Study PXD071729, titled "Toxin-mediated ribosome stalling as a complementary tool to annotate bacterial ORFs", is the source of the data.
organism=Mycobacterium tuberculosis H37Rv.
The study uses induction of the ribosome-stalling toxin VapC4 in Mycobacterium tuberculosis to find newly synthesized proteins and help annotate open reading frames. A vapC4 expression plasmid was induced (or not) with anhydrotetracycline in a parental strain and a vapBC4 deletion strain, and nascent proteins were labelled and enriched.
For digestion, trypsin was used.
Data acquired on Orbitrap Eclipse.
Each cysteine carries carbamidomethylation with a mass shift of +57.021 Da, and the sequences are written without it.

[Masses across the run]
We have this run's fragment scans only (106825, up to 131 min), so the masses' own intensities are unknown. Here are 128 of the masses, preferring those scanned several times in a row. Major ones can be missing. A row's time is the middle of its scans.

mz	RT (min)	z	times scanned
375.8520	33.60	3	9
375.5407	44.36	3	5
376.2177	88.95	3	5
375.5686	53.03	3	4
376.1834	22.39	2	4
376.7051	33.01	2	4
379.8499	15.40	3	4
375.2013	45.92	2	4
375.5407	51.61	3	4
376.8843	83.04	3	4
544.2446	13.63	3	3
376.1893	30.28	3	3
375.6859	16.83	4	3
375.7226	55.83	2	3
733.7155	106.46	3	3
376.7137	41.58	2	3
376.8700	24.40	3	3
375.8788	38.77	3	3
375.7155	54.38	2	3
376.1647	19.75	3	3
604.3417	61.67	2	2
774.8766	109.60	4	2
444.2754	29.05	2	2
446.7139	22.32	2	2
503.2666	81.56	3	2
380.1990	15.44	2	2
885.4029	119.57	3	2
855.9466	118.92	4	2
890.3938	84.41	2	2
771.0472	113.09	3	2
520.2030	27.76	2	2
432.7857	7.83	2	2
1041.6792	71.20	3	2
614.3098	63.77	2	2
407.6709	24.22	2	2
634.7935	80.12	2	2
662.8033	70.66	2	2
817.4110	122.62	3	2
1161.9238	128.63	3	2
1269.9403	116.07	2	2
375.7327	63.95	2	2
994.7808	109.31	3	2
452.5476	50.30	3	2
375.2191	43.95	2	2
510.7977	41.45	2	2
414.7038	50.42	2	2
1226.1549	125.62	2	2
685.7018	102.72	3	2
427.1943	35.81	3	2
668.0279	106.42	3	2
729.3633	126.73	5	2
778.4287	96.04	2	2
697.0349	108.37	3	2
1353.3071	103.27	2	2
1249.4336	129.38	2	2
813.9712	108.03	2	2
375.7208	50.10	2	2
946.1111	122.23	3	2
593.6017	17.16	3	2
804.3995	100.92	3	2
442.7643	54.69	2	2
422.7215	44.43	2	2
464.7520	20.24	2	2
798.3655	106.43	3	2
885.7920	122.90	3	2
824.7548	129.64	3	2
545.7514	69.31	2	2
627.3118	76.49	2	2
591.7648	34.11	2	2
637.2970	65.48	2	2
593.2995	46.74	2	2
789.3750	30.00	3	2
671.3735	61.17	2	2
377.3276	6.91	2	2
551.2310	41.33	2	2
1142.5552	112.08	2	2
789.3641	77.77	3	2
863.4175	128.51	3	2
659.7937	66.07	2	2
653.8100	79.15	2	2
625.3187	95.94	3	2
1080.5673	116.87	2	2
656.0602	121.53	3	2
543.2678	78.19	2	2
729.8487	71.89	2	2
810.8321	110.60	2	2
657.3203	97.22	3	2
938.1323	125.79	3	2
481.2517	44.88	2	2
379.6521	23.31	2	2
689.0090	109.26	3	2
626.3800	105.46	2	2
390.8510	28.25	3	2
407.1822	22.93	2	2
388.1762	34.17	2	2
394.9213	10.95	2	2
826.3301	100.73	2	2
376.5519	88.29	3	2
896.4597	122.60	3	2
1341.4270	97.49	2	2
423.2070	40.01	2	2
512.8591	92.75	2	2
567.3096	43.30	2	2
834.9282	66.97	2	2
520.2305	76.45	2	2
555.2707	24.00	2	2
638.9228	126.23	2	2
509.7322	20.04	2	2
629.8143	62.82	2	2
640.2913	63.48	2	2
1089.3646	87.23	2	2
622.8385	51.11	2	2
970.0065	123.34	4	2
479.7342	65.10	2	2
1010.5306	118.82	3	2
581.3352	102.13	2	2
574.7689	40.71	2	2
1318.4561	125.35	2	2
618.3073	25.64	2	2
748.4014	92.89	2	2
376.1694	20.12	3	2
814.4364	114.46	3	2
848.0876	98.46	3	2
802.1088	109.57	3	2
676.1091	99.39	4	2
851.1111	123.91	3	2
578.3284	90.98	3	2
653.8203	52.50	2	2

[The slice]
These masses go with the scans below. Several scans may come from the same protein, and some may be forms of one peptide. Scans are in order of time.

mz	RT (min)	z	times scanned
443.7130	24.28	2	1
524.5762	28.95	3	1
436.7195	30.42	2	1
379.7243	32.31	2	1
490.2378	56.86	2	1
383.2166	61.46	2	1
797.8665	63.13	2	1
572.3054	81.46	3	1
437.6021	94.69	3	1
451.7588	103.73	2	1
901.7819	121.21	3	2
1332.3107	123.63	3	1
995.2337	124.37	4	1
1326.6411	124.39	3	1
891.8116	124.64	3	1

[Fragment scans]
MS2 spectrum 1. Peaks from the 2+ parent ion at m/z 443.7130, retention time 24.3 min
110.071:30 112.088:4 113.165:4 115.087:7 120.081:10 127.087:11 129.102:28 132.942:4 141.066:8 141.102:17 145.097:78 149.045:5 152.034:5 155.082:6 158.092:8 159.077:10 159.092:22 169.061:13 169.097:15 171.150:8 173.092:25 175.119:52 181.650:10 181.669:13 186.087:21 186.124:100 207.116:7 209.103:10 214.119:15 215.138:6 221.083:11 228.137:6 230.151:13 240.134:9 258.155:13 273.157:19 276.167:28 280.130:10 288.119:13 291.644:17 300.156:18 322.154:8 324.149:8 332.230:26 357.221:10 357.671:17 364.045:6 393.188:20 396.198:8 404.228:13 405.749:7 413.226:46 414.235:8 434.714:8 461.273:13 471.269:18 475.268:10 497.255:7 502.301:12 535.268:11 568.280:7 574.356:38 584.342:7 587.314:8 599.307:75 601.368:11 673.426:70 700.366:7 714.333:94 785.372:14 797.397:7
Fragment ions: y1 +R (175.119), y2 +T (276.167), y3 +H (413.226), y4 +W (599.307), y4++ (300.156), y5 +D (714.333), y5++ (357.671), y6 +A (785.372), y6++ (393.188), b2 +TA (173.092), b3 +D (288.119), y1-NH3 (158.092), y2-H2O (258.155), y3-NH3 (396.198), y4-NH3++ (291.644), b2-H2O (155.082), a2 (145.097), internal WH (324.149), immonium H (110.071), immonium R-NH3 (112.088), immonium W (159.092)
Putative peptide: TADWHTR (prob. 99%)
Source protein: [Acyl-carrier-protein] phosphodiesterase PptH (pptH, I6YEE1)

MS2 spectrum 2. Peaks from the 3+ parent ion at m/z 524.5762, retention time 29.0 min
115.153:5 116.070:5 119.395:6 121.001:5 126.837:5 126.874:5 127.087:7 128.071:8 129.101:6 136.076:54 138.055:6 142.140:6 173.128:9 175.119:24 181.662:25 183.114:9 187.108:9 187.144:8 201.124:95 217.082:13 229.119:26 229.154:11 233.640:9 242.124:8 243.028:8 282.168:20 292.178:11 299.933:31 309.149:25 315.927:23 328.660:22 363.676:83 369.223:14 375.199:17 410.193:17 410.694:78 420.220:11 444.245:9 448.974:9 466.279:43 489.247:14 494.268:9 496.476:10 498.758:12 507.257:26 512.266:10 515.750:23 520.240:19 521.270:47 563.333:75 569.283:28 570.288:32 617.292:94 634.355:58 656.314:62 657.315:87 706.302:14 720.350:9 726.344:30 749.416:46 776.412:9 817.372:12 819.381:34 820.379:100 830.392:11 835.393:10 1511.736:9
Fragment ions: y1 +R (175.119), y3 +PP (369.223), y4 +P (466.279), y4++ (233.640), y5 +P (563.333), y5++ (282.168), b2 +TD (217.082), y7-NH3 (820.379), y7-NH3++ (410.694)
Putative peptide: TDTTASGTNCPPPPR (prob. 90%)
Source protein: Tyrosine-protein kinase PtkA (ptkA, P9WPI9)

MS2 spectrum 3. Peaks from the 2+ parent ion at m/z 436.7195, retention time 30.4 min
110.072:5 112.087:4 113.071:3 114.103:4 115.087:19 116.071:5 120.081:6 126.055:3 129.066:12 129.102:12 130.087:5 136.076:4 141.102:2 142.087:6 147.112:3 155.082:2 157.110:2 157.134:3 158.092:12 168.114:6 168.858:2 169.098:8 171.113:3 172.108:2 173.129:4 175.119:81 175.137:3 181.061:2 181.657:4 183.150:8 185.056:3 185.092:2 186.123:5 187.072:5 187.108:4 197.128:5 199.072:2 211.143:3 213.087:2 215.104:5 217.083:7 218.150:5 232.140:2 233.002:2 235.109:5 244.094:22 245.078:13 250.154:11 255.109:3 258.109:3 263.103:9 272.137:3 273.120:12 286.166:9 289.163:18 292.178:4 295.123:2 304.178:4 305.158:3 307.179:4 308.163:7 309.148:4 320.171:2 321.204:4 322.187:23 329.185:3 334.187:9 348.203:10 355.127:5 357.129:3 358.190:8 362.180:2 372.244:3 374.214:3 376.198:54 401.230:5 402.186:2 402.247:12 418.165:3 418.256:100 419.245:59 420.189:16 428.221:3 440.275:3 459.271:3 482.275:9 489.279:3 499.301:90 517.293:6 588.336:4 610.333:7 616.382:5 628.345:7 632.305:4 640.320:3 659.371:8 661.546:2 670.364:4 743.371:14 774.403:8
Fragment ions: y1 +R (175.119), y2 +G (232.140), y3 +G (289.163), y4 +L (402.247), y5 +P (499.301), y5++ (250.154), y6 +E (628.345), y7 +D (743.371), b2 +GA (129.066), b3 +D (244.094), y1-H2O (157.110), y1-NH3 (158.092), y3-NH3 (272.137), y5-NH3 (482.275), y6-H2O (610.333), b4-H2O (355.127), immonium R-NH3 (112.087)
Putative peptide: GADEPLGGR at M+1 (prob. 99%)
Source protein: Probable nucleoside hydrolase IunH (Purine nucleosidase) (iunH, O50418)

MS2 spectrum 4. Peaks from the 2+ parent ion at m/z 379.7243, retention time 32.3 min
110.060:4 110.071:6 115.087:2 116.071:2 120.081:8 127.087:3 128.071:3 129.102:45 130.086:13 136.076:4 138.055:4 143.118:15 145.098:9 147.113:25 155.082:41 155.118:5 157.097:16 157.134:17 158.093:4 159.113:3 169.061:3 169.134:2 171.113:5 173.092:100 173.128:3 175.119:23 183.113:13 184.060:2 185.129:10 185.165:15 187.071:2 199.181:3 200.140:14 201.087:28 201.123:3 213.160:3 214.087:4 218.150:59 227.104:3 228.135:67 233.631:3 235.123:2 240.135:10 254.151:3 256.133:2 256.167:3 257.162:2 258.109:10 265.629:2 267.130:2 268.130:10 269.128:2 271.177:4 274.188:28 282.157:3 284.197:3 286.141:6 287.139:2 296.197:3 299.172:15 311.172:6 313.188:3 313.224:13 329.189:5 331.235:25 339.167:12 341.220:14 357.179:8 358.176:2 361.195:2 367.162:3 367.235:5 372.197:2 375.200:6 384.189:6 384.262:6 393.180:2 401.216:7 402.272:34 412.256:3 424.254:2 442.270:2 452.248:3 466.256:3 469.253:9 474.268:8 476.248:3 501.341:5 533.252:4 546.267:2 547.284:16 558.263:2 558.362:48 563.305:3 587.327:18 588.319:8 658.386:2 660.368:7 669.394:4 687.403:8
Fragment ions: y1 +K (147.113), y2 +A (218.150), y3 +I (331.235), y4 +A (402.272), y5 +V (501.341), y6 +G (558.362), y7 +E (687.403), b2 +AE (201.087), b3 +G (258.109), b4 +V (357.179), y1-H2O (129.102), y1-NH3 (130.086), y2-H2O (200.140), y2-NH3 (201.123), y3-H2O (313.224), y4-H2O (384.262), y7-H2O (669.394), b4-H2O (339.167), a2 (173.092), internal GVA (228.135), internal AIA (256.167), internal EGV-H2O (268.130), internal VAI (284.197), internal EGV (286.141), internal GVAI (341.220)
Putative peptide: AEGVAIAK (prob. 99%)
Source protein: [Acyl-carrier-protein] phosphodiesterase PptH (pptH, I6YEE1)

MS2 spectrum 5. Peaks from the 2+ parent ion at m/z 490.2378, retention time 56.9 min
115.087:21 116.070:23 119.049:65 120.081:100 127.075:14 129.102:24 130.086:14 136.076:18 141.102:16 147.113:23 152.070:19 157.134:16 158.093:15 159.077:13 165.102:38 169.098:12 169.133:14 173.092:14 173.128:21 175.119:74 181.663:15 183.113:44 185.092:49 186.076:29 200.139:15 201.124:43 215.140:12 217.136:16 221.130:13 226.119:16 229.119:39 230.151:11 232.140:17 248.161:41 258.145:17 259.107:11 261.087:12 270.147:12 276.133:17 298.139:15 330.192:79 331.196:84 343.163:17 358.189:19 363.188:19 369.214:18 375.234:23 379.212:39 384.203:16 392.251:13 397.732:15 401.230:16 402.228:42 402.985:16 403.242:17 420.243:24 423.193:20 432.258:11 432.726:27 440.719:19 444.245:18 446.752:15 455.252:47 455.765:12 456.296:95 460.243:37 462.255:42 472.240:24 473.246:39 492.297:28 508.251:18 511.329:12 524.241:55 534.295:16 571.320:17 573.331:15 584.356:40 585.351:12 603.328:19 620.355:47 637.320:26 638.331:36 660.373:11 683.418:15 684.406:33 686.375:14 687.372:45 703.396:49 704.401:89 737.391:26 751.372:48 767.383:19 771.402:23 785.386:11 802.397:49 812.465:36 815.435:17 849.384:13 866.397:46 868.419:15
Fragment ions: y1 +R (175.119), y2 +G (232.140), y3 +F (379.212), y4 +I (492.297), y5 +Q (620.355), y6 +M(ox) (767.383), y6++ (384.203), y7++ +P (432.726), y1-NH3 (158.093), y5-NH3 (603.328), y6-CH4SO (703.396), a2 (185.092), immonium F (120.081)
Putative peptide: DPM(ox)QIFGR (prob. 99%)
Source protein: [Acyl-carrier-protein] phosphodiesterase PptH (pptH, I6YEE1)
Looks chimeric with: APQLDPALR/2 at m/z 490.78, with b2 (169.098), y4 (456.296), y5 (571.320), y6 (684.406), y7 (812.465)

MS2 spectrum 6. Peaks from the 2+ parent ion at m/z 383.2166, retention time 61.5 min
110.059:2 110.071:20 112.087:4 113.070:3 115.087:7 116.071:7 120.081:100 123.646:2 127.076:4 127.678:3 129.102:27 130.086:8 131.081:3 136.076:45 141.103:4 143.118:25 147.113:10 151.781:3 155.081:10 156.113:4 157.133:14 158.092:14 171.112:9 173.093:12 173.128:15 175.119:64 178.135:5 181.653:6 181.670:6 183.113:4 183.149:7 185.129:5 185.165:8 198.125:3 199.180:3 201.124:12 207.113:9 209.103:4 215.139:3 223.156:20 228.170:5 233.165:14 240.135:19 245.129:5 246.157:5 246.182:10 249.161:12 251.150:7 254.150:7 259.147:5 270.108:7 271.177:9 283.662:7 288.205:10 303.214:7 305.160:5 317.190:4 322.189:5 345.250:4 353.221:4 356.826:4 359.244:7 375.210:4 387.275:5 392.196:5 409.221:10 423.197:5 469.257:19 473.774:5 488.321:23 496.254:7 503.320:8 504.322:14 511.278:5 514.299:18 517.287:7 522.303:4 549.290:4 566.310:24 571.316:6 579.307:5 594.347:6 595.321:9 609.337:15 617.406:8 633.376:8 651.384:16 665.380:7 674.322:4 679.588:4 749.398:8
Fragment ions: y1 +R (175.119), y2 +F (322.189), y3 +S (409.221), y4 +S (496.254), y5 +V (595.321), b2 +GI (171.112), y1-NH3 (158.092), y2-NH3 (305.160), y3-NH3 (392.196), a2 (143.118), immonium R-NH3 (112.087), immonium F (120.081)
Putative peptide: GIVSSFR (prob. 95%)
Source protein: Tyrosine-protein kinase PtkA (ptkA, P9WPI9)

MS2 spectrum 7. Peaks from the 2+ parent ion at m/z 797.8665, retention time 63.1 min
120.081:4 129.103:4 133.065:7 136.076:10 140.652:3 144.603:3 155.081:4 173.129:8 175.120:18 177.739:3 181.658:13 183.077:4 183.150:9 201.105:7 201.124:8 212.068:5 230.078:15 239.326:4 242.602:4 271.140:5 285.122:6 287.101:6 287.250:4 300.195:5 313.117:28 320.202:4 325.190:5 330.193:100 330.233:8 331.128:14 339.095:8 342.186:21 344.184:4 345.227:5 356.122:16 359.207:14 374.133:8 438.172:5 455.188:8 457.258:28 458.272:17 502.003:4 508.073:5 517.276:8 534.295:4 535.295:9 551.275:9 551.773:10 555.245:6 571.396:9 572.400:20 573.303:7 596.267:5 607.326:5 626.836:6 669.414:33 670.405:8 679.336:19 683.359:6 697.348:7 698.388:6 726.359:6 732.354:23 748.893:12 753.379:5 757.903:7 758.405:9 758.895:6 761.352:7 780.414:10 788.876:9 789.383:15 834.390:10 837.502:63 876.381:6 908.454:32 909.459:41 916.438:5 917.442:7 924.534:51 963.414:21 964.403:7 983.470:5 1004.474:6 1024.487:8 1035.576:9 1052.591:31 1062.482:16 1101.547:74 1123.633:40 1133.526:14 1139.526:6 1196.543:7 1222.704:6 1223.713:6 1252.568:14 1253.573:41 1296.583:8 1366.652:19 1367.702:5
Fragment ions: y1 +R (175.120), y3 +PS (359.207), y4 +V (458.272), y5 +D (573.303), y7 +TC (834.390), y10 +PGL (1101.547), y10++ (551.275), b2 +DN (230.078), b3 +T (331.128), b7 (761.352), b2-H2O (212.068), b3-H2O (313.117), immonium Y (136.076), y10++ isotope (551.773)
Putative peptide: DNTYPGLTCDVPSR (prob. 99%)
Source protein: Uncharacterized monooxygenase Rv0892 (Rv0892, P9WNG1)

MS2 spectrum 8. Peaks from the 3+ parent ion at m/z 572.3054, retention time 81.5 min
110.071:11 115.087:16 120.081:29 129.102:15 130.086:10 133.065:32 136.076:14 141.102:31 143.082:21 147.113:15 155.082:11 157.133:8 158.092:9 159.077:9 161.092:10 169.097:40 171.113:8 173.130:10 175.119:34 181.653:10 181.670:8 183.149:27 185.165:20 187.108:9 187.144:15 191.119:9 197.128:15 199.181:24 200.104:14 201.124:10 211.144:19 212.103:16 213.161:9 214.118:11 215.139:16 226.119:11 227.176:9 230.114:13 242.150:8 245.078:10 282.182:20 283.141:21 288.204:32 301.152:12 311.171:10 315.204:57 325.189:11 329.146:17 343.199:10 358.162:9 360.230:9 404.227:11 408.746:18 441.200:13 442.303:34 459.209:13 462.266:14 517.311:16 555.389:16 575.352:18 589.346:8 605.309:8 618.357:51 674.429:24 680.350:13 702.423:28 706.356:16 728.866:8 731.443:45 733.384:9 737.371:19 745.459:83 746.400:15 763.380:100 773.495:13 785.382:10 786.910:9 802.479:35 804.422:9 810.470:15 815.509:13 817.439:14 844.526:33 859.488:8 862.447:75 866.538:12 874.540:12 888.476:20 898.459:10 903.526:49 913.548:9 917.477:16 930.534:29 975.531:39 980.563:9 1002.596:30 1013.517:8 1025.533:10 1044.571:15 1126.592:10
Fragment ions: y1 +R (175.119), y2 +L (288.204), y6 (746.400), y7 +A (817.439), y8 +A (888.476), y9 +H (1025.533), y10 +T (1126.592), b9 (898.459), y1-NH3 (158.092), a2 (161.092), immonium H (110.071)
Putative peptide: TSTTVVTHAATIDELR (prob. 90%)
Source protein: Tyrosine-protein kinase PtkA (ptkA, P9WPI9)
Looks chimeric with: VNDLM(ox)LPVVK/2 at m/z 572.33, with y1 (147.113), b2 (214.118), b3 (329.146), y4 (442.303), y5 (555.389), y6 (702.423), y7 (815.509), y8 (930.534), y9 (1044.571)

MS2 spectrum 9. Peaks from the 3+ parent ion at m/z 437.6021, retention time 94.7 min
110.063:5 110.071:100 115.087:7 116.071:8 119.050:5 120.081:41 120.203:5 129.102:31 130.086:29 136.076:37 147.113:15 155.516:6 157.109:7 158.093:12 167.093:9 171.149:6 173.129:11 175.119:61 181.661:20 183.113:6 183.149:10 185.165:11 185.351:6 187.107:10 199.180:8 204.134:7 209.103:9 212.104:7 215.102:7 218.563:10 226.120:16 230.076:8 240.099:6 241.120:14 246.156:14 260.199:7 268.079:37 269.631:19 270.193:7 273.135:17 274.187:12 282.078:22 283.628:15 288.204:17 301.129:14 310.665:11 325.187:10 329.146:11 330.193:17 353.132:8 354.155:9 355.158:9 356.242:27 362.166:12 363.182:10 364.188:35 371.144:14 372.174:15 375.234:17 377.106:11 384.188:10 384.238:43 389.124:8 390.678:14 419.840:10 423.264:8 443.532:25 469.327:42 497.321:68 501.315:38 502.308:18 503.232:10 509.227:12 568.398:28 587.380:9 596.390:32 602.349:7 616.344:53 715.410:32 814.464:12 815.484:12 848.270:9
Fragment ions: y1 +R (175.119), y2 +I (288.204), y4 +NV (501.315), y5 +D (616.344), y6 +V (715.410), b4 (384.238), b5 +I (497.321), b6 +V (596.390), y1-H2O (157.109), y1-NH3 (158.093), y2-H2O (270.193), a4 (356.242), a5 (469.327), a6 (568.398), internal VDN (329.146)
Putative peptide: RGAVIVVDNVIR (prob. 99%)
Source protein: Catechol O-methyltransferase (Rv0187, O07431)

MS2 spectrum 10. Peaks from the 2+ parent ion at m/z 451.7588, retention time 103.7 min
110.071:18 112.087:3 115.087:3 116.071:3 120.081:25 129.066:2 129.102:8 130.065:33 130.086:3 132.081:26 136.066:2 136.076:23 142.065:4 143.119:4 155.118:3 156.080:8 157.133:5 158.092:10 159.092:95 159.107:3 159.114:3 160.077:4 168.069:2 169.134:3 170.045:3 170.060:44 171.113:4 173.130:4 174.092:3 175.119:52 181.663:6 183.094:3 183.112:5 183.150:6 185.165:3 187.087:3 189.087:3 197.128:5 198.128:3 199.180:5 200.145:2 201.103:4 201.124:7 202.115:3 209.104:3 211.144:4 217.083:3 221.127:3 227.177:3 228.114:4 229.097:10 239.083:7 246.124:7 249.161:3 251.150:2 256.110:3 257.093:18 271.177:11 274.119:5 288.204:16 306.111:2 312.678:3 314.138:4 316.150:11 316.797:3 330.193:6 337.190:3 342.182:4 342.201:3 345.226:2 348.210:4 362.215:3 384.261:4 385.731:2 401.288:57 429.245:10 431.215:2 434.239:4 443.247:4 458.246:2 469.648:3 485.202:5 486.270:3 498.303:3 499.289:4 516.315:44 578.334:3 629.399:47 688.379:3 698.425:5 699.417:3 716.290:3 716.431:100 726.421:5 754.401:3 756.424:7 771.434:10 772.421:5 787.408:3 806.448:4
Fragment ions: y1 +R (175.119), y2 +L (288.204), y3 +L (401.288), y4 +D (516.315), y5 +L (629.399), y6 +S (716.431), b2 +WS (274.119), y1-NH3 (158.092), y2-NH3 (271.177), y3-NH3 (384.261), y4-H2O (498.303), y4-NH3 (499.289), y6-H2O (698.425), b2-H2O (256.110), a2 (246.124), parent-NH3++ (443.247), internal SL-CO (173.130), internal SL-H2O (183.112), internal LL-CO (199.180), internal SL (201.124), internal LL (227.177), internal SLD (316.150), internal LDL (342.201), immonium R-NH3 (112.087), immonium W (159.092)
Putative peptide: WSLDLLR (prob. 99%)
Source protein: [Acyl-carrier-protein] phosphodiesterase PptH (pptH, I6YEE1)

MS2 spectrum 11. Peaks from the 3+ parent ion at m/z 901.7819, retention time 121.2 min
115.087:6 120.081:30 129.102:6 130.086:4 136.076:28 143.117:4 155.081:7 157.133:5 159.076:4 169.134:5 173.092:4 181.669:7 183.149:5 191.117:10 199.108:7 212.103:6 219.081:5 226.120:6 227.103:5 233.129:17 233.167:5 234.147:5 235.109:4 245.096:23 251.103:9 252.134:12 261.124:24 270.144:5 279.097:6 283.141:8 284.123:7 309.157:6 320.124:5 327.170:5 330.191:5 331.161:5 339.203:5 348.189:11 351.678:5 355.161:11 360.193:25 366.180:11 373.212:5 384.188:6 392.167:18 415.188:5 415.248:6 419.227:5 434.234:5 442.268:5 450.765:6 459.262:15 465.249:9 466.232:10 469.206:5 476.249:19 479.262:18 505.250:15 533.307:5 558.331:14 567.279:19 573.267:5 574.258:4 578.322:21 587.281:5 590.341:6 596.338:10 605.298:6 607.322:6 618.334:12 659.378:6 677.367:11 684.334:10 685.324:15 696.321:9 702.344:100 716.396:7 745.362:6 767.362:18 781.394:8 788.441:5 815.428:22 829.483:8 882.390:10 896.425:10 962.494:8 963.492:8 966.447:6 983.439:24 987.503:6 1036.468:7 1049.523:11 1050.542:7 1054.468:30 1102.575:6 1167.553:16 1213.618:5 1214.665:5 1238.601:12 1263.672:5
Fragment ions: y2 +SK (234.147), y3 +N (348.189), y4 +A (419.227), y5 +G (476.249), y6 +E (605.298), y7 +P (702.344), y7++ (351.678), y8 +L (815.428), y9 +F (962.494), y10 +S (1049.523), b3 +GGP (212.103), b4 +A (283.141), b5 +T (384.188), b7 +IV (596.338), b10 +PM(ox)F (987.503), y1-H2O (129.102), y1-NH3 (130.086), y3-NH3 (331.161), y6-H2O (587.281), y7-H2O (684.334), y7-NH3 (685.324), b5-H2O (366.180), b6-H2O (479.262), internal GPA (226.120), internal PAT-H2O (252.134), internal PAT (270.144), internal PEG (284.123), internal GPAT (327.170), internal PEGA (355.161), internal PM(ox)F (392.167), internal PEGAN (469.206), internal PM(ox)FL (505.250), internal PM(ox)FLL (618.334), internal PM(ox)FLLY (781.394), immonium F (120.081), immonium Y (136.076), y9 isotope (963.492)
Putative peptide: GGPATIVPM(ox)FLLYDYSFLPEGANSK (prob. 99%)
Source protein: [Acyl-carrier-protein] phosphodiesterase PptH (pptH, I6YEE1)

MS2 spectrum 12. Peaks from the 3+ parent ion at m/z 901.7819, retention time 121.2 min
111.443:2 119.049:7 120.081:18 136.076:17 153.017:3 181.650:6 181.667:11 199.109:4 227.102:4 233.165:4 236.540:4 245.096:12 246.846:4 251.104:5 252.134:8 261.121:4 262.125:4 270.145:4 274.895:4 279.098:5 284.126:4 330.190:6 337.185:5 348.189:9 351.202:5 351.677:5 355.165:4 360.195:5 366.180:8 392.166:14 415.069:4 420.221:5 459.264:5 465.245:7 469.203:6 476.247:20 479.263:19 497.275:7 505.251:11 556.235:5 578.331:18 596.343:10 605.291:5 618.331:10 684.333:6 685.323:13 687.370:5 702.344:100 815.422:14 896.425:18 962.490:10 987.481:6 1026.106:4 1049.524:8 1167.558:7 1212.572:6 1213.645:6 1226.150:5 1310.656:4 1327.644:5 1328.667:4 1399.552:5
The same precursor as scan 11 and at about the same time. The peaks in common include that scan's y3, y5, y6, y7, y7++, y8, y9 and y10.
Fragment ions: y3 +NSK (348.189), y5 +GA (476.247), y6 +E (605.291), y7 +P (702.344), y7++ (351.677), y8 +L (815.422), y9 +F (962.490), y10 +S (1049.524), y11 +Y (1212.572), b6 (497.275), b7 +V (596.343), b10 +PM(ox)F (987.481), b12 +LL (1213.645), y7-H2O (684.333), y7-NH3 (685.323), b5-H2O (366.180), b6-H2O (479.263), b7-H2O (578.331), internal PE-CO (199.109), internal PE (227.102), internal PM(ox) (245.096), internal YS (251.104), internal PAT-H2O (252.134), internal PAT (270.145), internal YD (279.098), internal PEG (284.126), internal PEGA (355.165), internal PM(ox)F (392.166), internal PEGAN (469.203), internal PM(ox)FL (505.251), internal PEGANS (556.235), internal PM(ox)FLL (618.331), immonium F (120.081), immonium Y (136.076)
Putative peptide: GGPATIVPM(ox)FLLYDYSFLPEGANSK (prob. 99%)
Source protein: [Acyl-carrier-protein] phosphodiesterase PptH (pptH, I6YEE1)

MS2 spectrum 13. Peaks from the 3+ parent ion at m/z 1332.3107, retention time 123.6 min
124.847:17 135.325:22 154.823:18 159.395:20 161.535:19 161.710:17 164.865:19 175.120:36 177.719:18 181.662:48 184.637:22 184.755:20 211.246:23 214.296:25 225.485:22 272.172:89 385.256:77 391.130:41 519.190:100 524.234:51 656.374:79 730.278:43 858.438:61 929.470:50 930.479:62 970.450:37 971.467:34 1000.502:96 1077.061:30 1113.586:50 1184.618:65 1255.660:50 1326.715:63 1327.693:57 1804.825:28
Fragment ions: y1 +R (175.120), y2 +P (272.172), y3 +L (385.256), y6 +AAE (656.374), y8 +SD (858.438), y9 +A (929.470), y10 +A (1000.502), y11 +L (1113.586), y12 +A (1184.618), y13 +A (1255.660), y14 +A (1326.715), b3 +M(ox)DQ (391.130), b4 +Q (519.190), b6 +PN (730.278), internal PPDVD (524.234), y9 isotope (930.479)
Putative peptide: M(ox)DQQPNPPDVDAFLDSTLVGDDPALAAALAASDAAELPR at M+1 (prob. 90%)
Source protein: Catechol O-methyltransferase (Rv0187, O07431)

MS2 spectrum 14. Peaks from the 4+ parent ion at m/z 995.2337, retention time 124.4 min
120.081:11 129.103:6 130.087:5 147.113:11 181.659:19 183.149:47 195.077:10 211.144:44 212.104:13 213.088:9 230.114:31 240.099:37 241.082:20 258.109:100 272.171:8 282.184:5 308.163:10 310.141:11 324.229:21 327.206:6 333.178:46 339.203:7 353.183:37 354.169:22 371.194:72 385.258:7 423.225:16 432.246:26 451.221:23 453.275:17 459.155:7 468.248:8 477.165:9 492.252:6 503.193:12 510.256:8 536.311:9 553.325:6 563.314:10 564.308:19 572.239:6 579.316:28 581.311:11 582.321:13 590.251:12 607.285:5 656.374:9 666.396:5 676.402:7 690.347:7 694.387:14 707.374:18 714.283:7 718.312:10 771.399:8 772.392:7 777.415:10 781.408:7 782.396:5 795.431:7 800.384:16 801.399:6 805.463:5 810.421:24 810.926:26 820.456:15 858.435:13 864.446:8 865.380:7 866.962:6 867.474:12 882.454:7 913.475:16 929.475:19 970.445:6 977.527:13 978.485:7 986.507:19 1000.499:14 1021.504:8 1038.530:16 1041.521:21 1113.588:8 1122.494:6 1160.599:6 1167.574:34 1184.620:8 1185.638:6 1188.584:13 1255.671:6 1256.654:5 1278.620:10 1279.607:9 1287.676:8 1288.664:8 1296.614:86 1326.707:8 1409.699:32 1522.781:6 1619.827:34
Fragment ions: y2 +PR (272.171), y3 +L (385.258), y6 +AAE (656.374), y7 +D (771.399), y8 +S (858.435), y9 +A (929.475), y10 +A (1000.499), y11 +L (1113.588), y12 +A (1184.620), y13 +A (1255.671), y14 +A (1326.707), b4 (503.193), b6 +PN (714.283), b10 (1122.494), y10-NH3++ (492.252), y17-H2O++ (795.431), immonium F (120.081)
Putative peptide: MDQQPNPPDVDAFLDSTLVGDDPALAAALAASDAAELPR (prob. 90%)
Source protein: Catechol O-methyltransferase (Rv0187, O07431)

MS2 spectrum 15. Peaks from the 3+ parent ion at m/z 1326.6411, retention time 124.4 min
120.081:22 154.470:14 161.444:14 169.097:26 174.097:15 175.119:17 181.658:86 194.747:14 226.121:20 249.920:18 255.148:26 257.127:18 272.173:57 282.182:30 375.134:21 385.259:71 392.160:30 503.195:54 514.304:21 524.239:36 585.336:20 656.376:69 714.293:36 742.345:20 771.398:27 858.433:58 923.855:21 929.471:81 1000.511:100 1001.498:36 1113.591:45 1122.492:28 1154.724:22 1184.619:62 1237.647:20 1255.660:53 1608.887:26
Same neutral mass as scan 14, at another charge and at about the same time. The peaks in common include that scan's y6, y7, y8, y9, y10, y11, y12 and y13.
Fragment ions: y1 +R (175.119), y2 +P (272.173), y3 +L (385.259), y4 +E (514.304), y5 +A (585.336), y6 +A (656.376), y7 +D (771.398), y8 +S (858.433), y9 +A (929.471), y10 +A (1000.511), y11 +L (1113.591), y12 +A (1184.619), y13 +A (1255.660), b3 +MDQ (375.134), b4 +Q (503.195), b6 +PN (714.293), b10 (1122.492), y2-NH3 (255.148), y13-H2O (1237.647), internal PA (169.097), internal QP (226.121), internal QQ (257.127), internal PAL (282.182), internal PPDVD (524.239), immonium F (120.081)
Putative peptide: MDQQPNPPDVDAFLDSTLVGDDPALAAALAASDAAELPR (prob. 90%)
Source protein: Catechol O-methyltransferase (Rv0187, O07431)

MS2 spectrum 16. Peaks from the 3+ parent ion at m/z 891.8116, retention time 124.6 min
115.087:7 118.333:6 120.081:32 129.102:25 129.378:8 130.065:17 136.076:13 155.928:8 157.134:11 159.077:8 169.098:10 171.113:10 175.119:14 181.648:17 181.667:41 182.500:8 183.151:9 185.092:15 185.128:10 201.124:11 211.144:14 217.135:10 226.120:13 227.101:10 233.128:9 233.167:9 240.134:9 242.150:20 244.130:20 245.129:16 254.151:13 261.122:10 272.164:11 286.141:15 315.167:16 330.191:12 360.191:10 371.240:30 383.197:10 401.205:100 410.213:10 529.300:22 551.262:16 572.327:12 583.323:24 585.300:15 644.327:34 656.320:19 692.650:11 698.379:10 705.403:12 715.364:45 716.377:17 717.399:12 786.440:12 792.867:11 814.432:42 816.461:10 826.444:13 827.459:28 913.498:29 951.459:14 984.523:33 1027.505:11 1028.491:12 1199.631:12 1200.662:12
Fragment ions: nothing assigned
Putative peptide: unidentified

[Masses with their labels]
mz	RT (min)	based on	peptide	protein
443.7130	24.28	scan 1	TADWHTR	pptH
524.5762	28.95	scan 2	TDTTASGTNCPPPPR	ptkA
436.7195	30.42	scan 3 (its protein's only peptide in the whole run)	GADEPLGGR at M+1	iunH (rests on one peptide)
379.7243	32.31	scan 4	AEGVAIAK	pptH
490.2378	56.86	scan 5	DPM(ox)QIFGR	pptH
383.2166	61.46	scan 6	GIVSSFR	ptkA
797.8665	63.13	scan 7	DNTYPGLTCDVPSR	Rv0892
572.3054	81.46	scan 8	TSTTVVTHAATIDELR	ptkA
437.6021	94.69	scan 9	RGAVIVVDNVIR	Rv0187
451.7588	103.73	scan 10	WSLDLLR	pptH
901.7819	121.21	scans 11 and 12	GGPATIVPM(ox)FLLYDYSFLPEGANSK	pptH
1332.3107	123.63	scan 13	M(ox)DQQPNPPDVDAFLDSTLVGDDPALAAALAASDAAELPR at M+1	Rv0187
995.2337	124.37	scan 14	MDQQPNPPDVDAFLDSTLVGDDPALAAALAASDAAELPR	Rv0187
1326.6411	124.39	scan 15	MDQQPNPPDVDAFLDSTLVGDDPALAAALAASDAAELPR	Rv0187
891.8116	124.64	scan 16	unassigned	-

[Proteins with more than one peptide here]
- Scans 1, 4, 5, 10, 11 and 12: 5 peptides of [Acyl-carrier-protein] phosphodiesterase PptH (pptH, I6YEE1). These scans cover residues 61-67, 88-95, 124-156 and 230-236 of its 324 residues.
- Scans 2, 6 and 8: 3 peptides of Tyrosine-protein kinase PtkA (ptkA, P9WPI9). These scans cover residues 52-66, 96-102 and 271-286 of its 291 residues.
- Scans 9, 13, 14 and 15: 2 peptides of Catechol O-methyltransferase (Rv0187, O07431). These scans cover residues 3-41 and 158-169 of its 220 residues.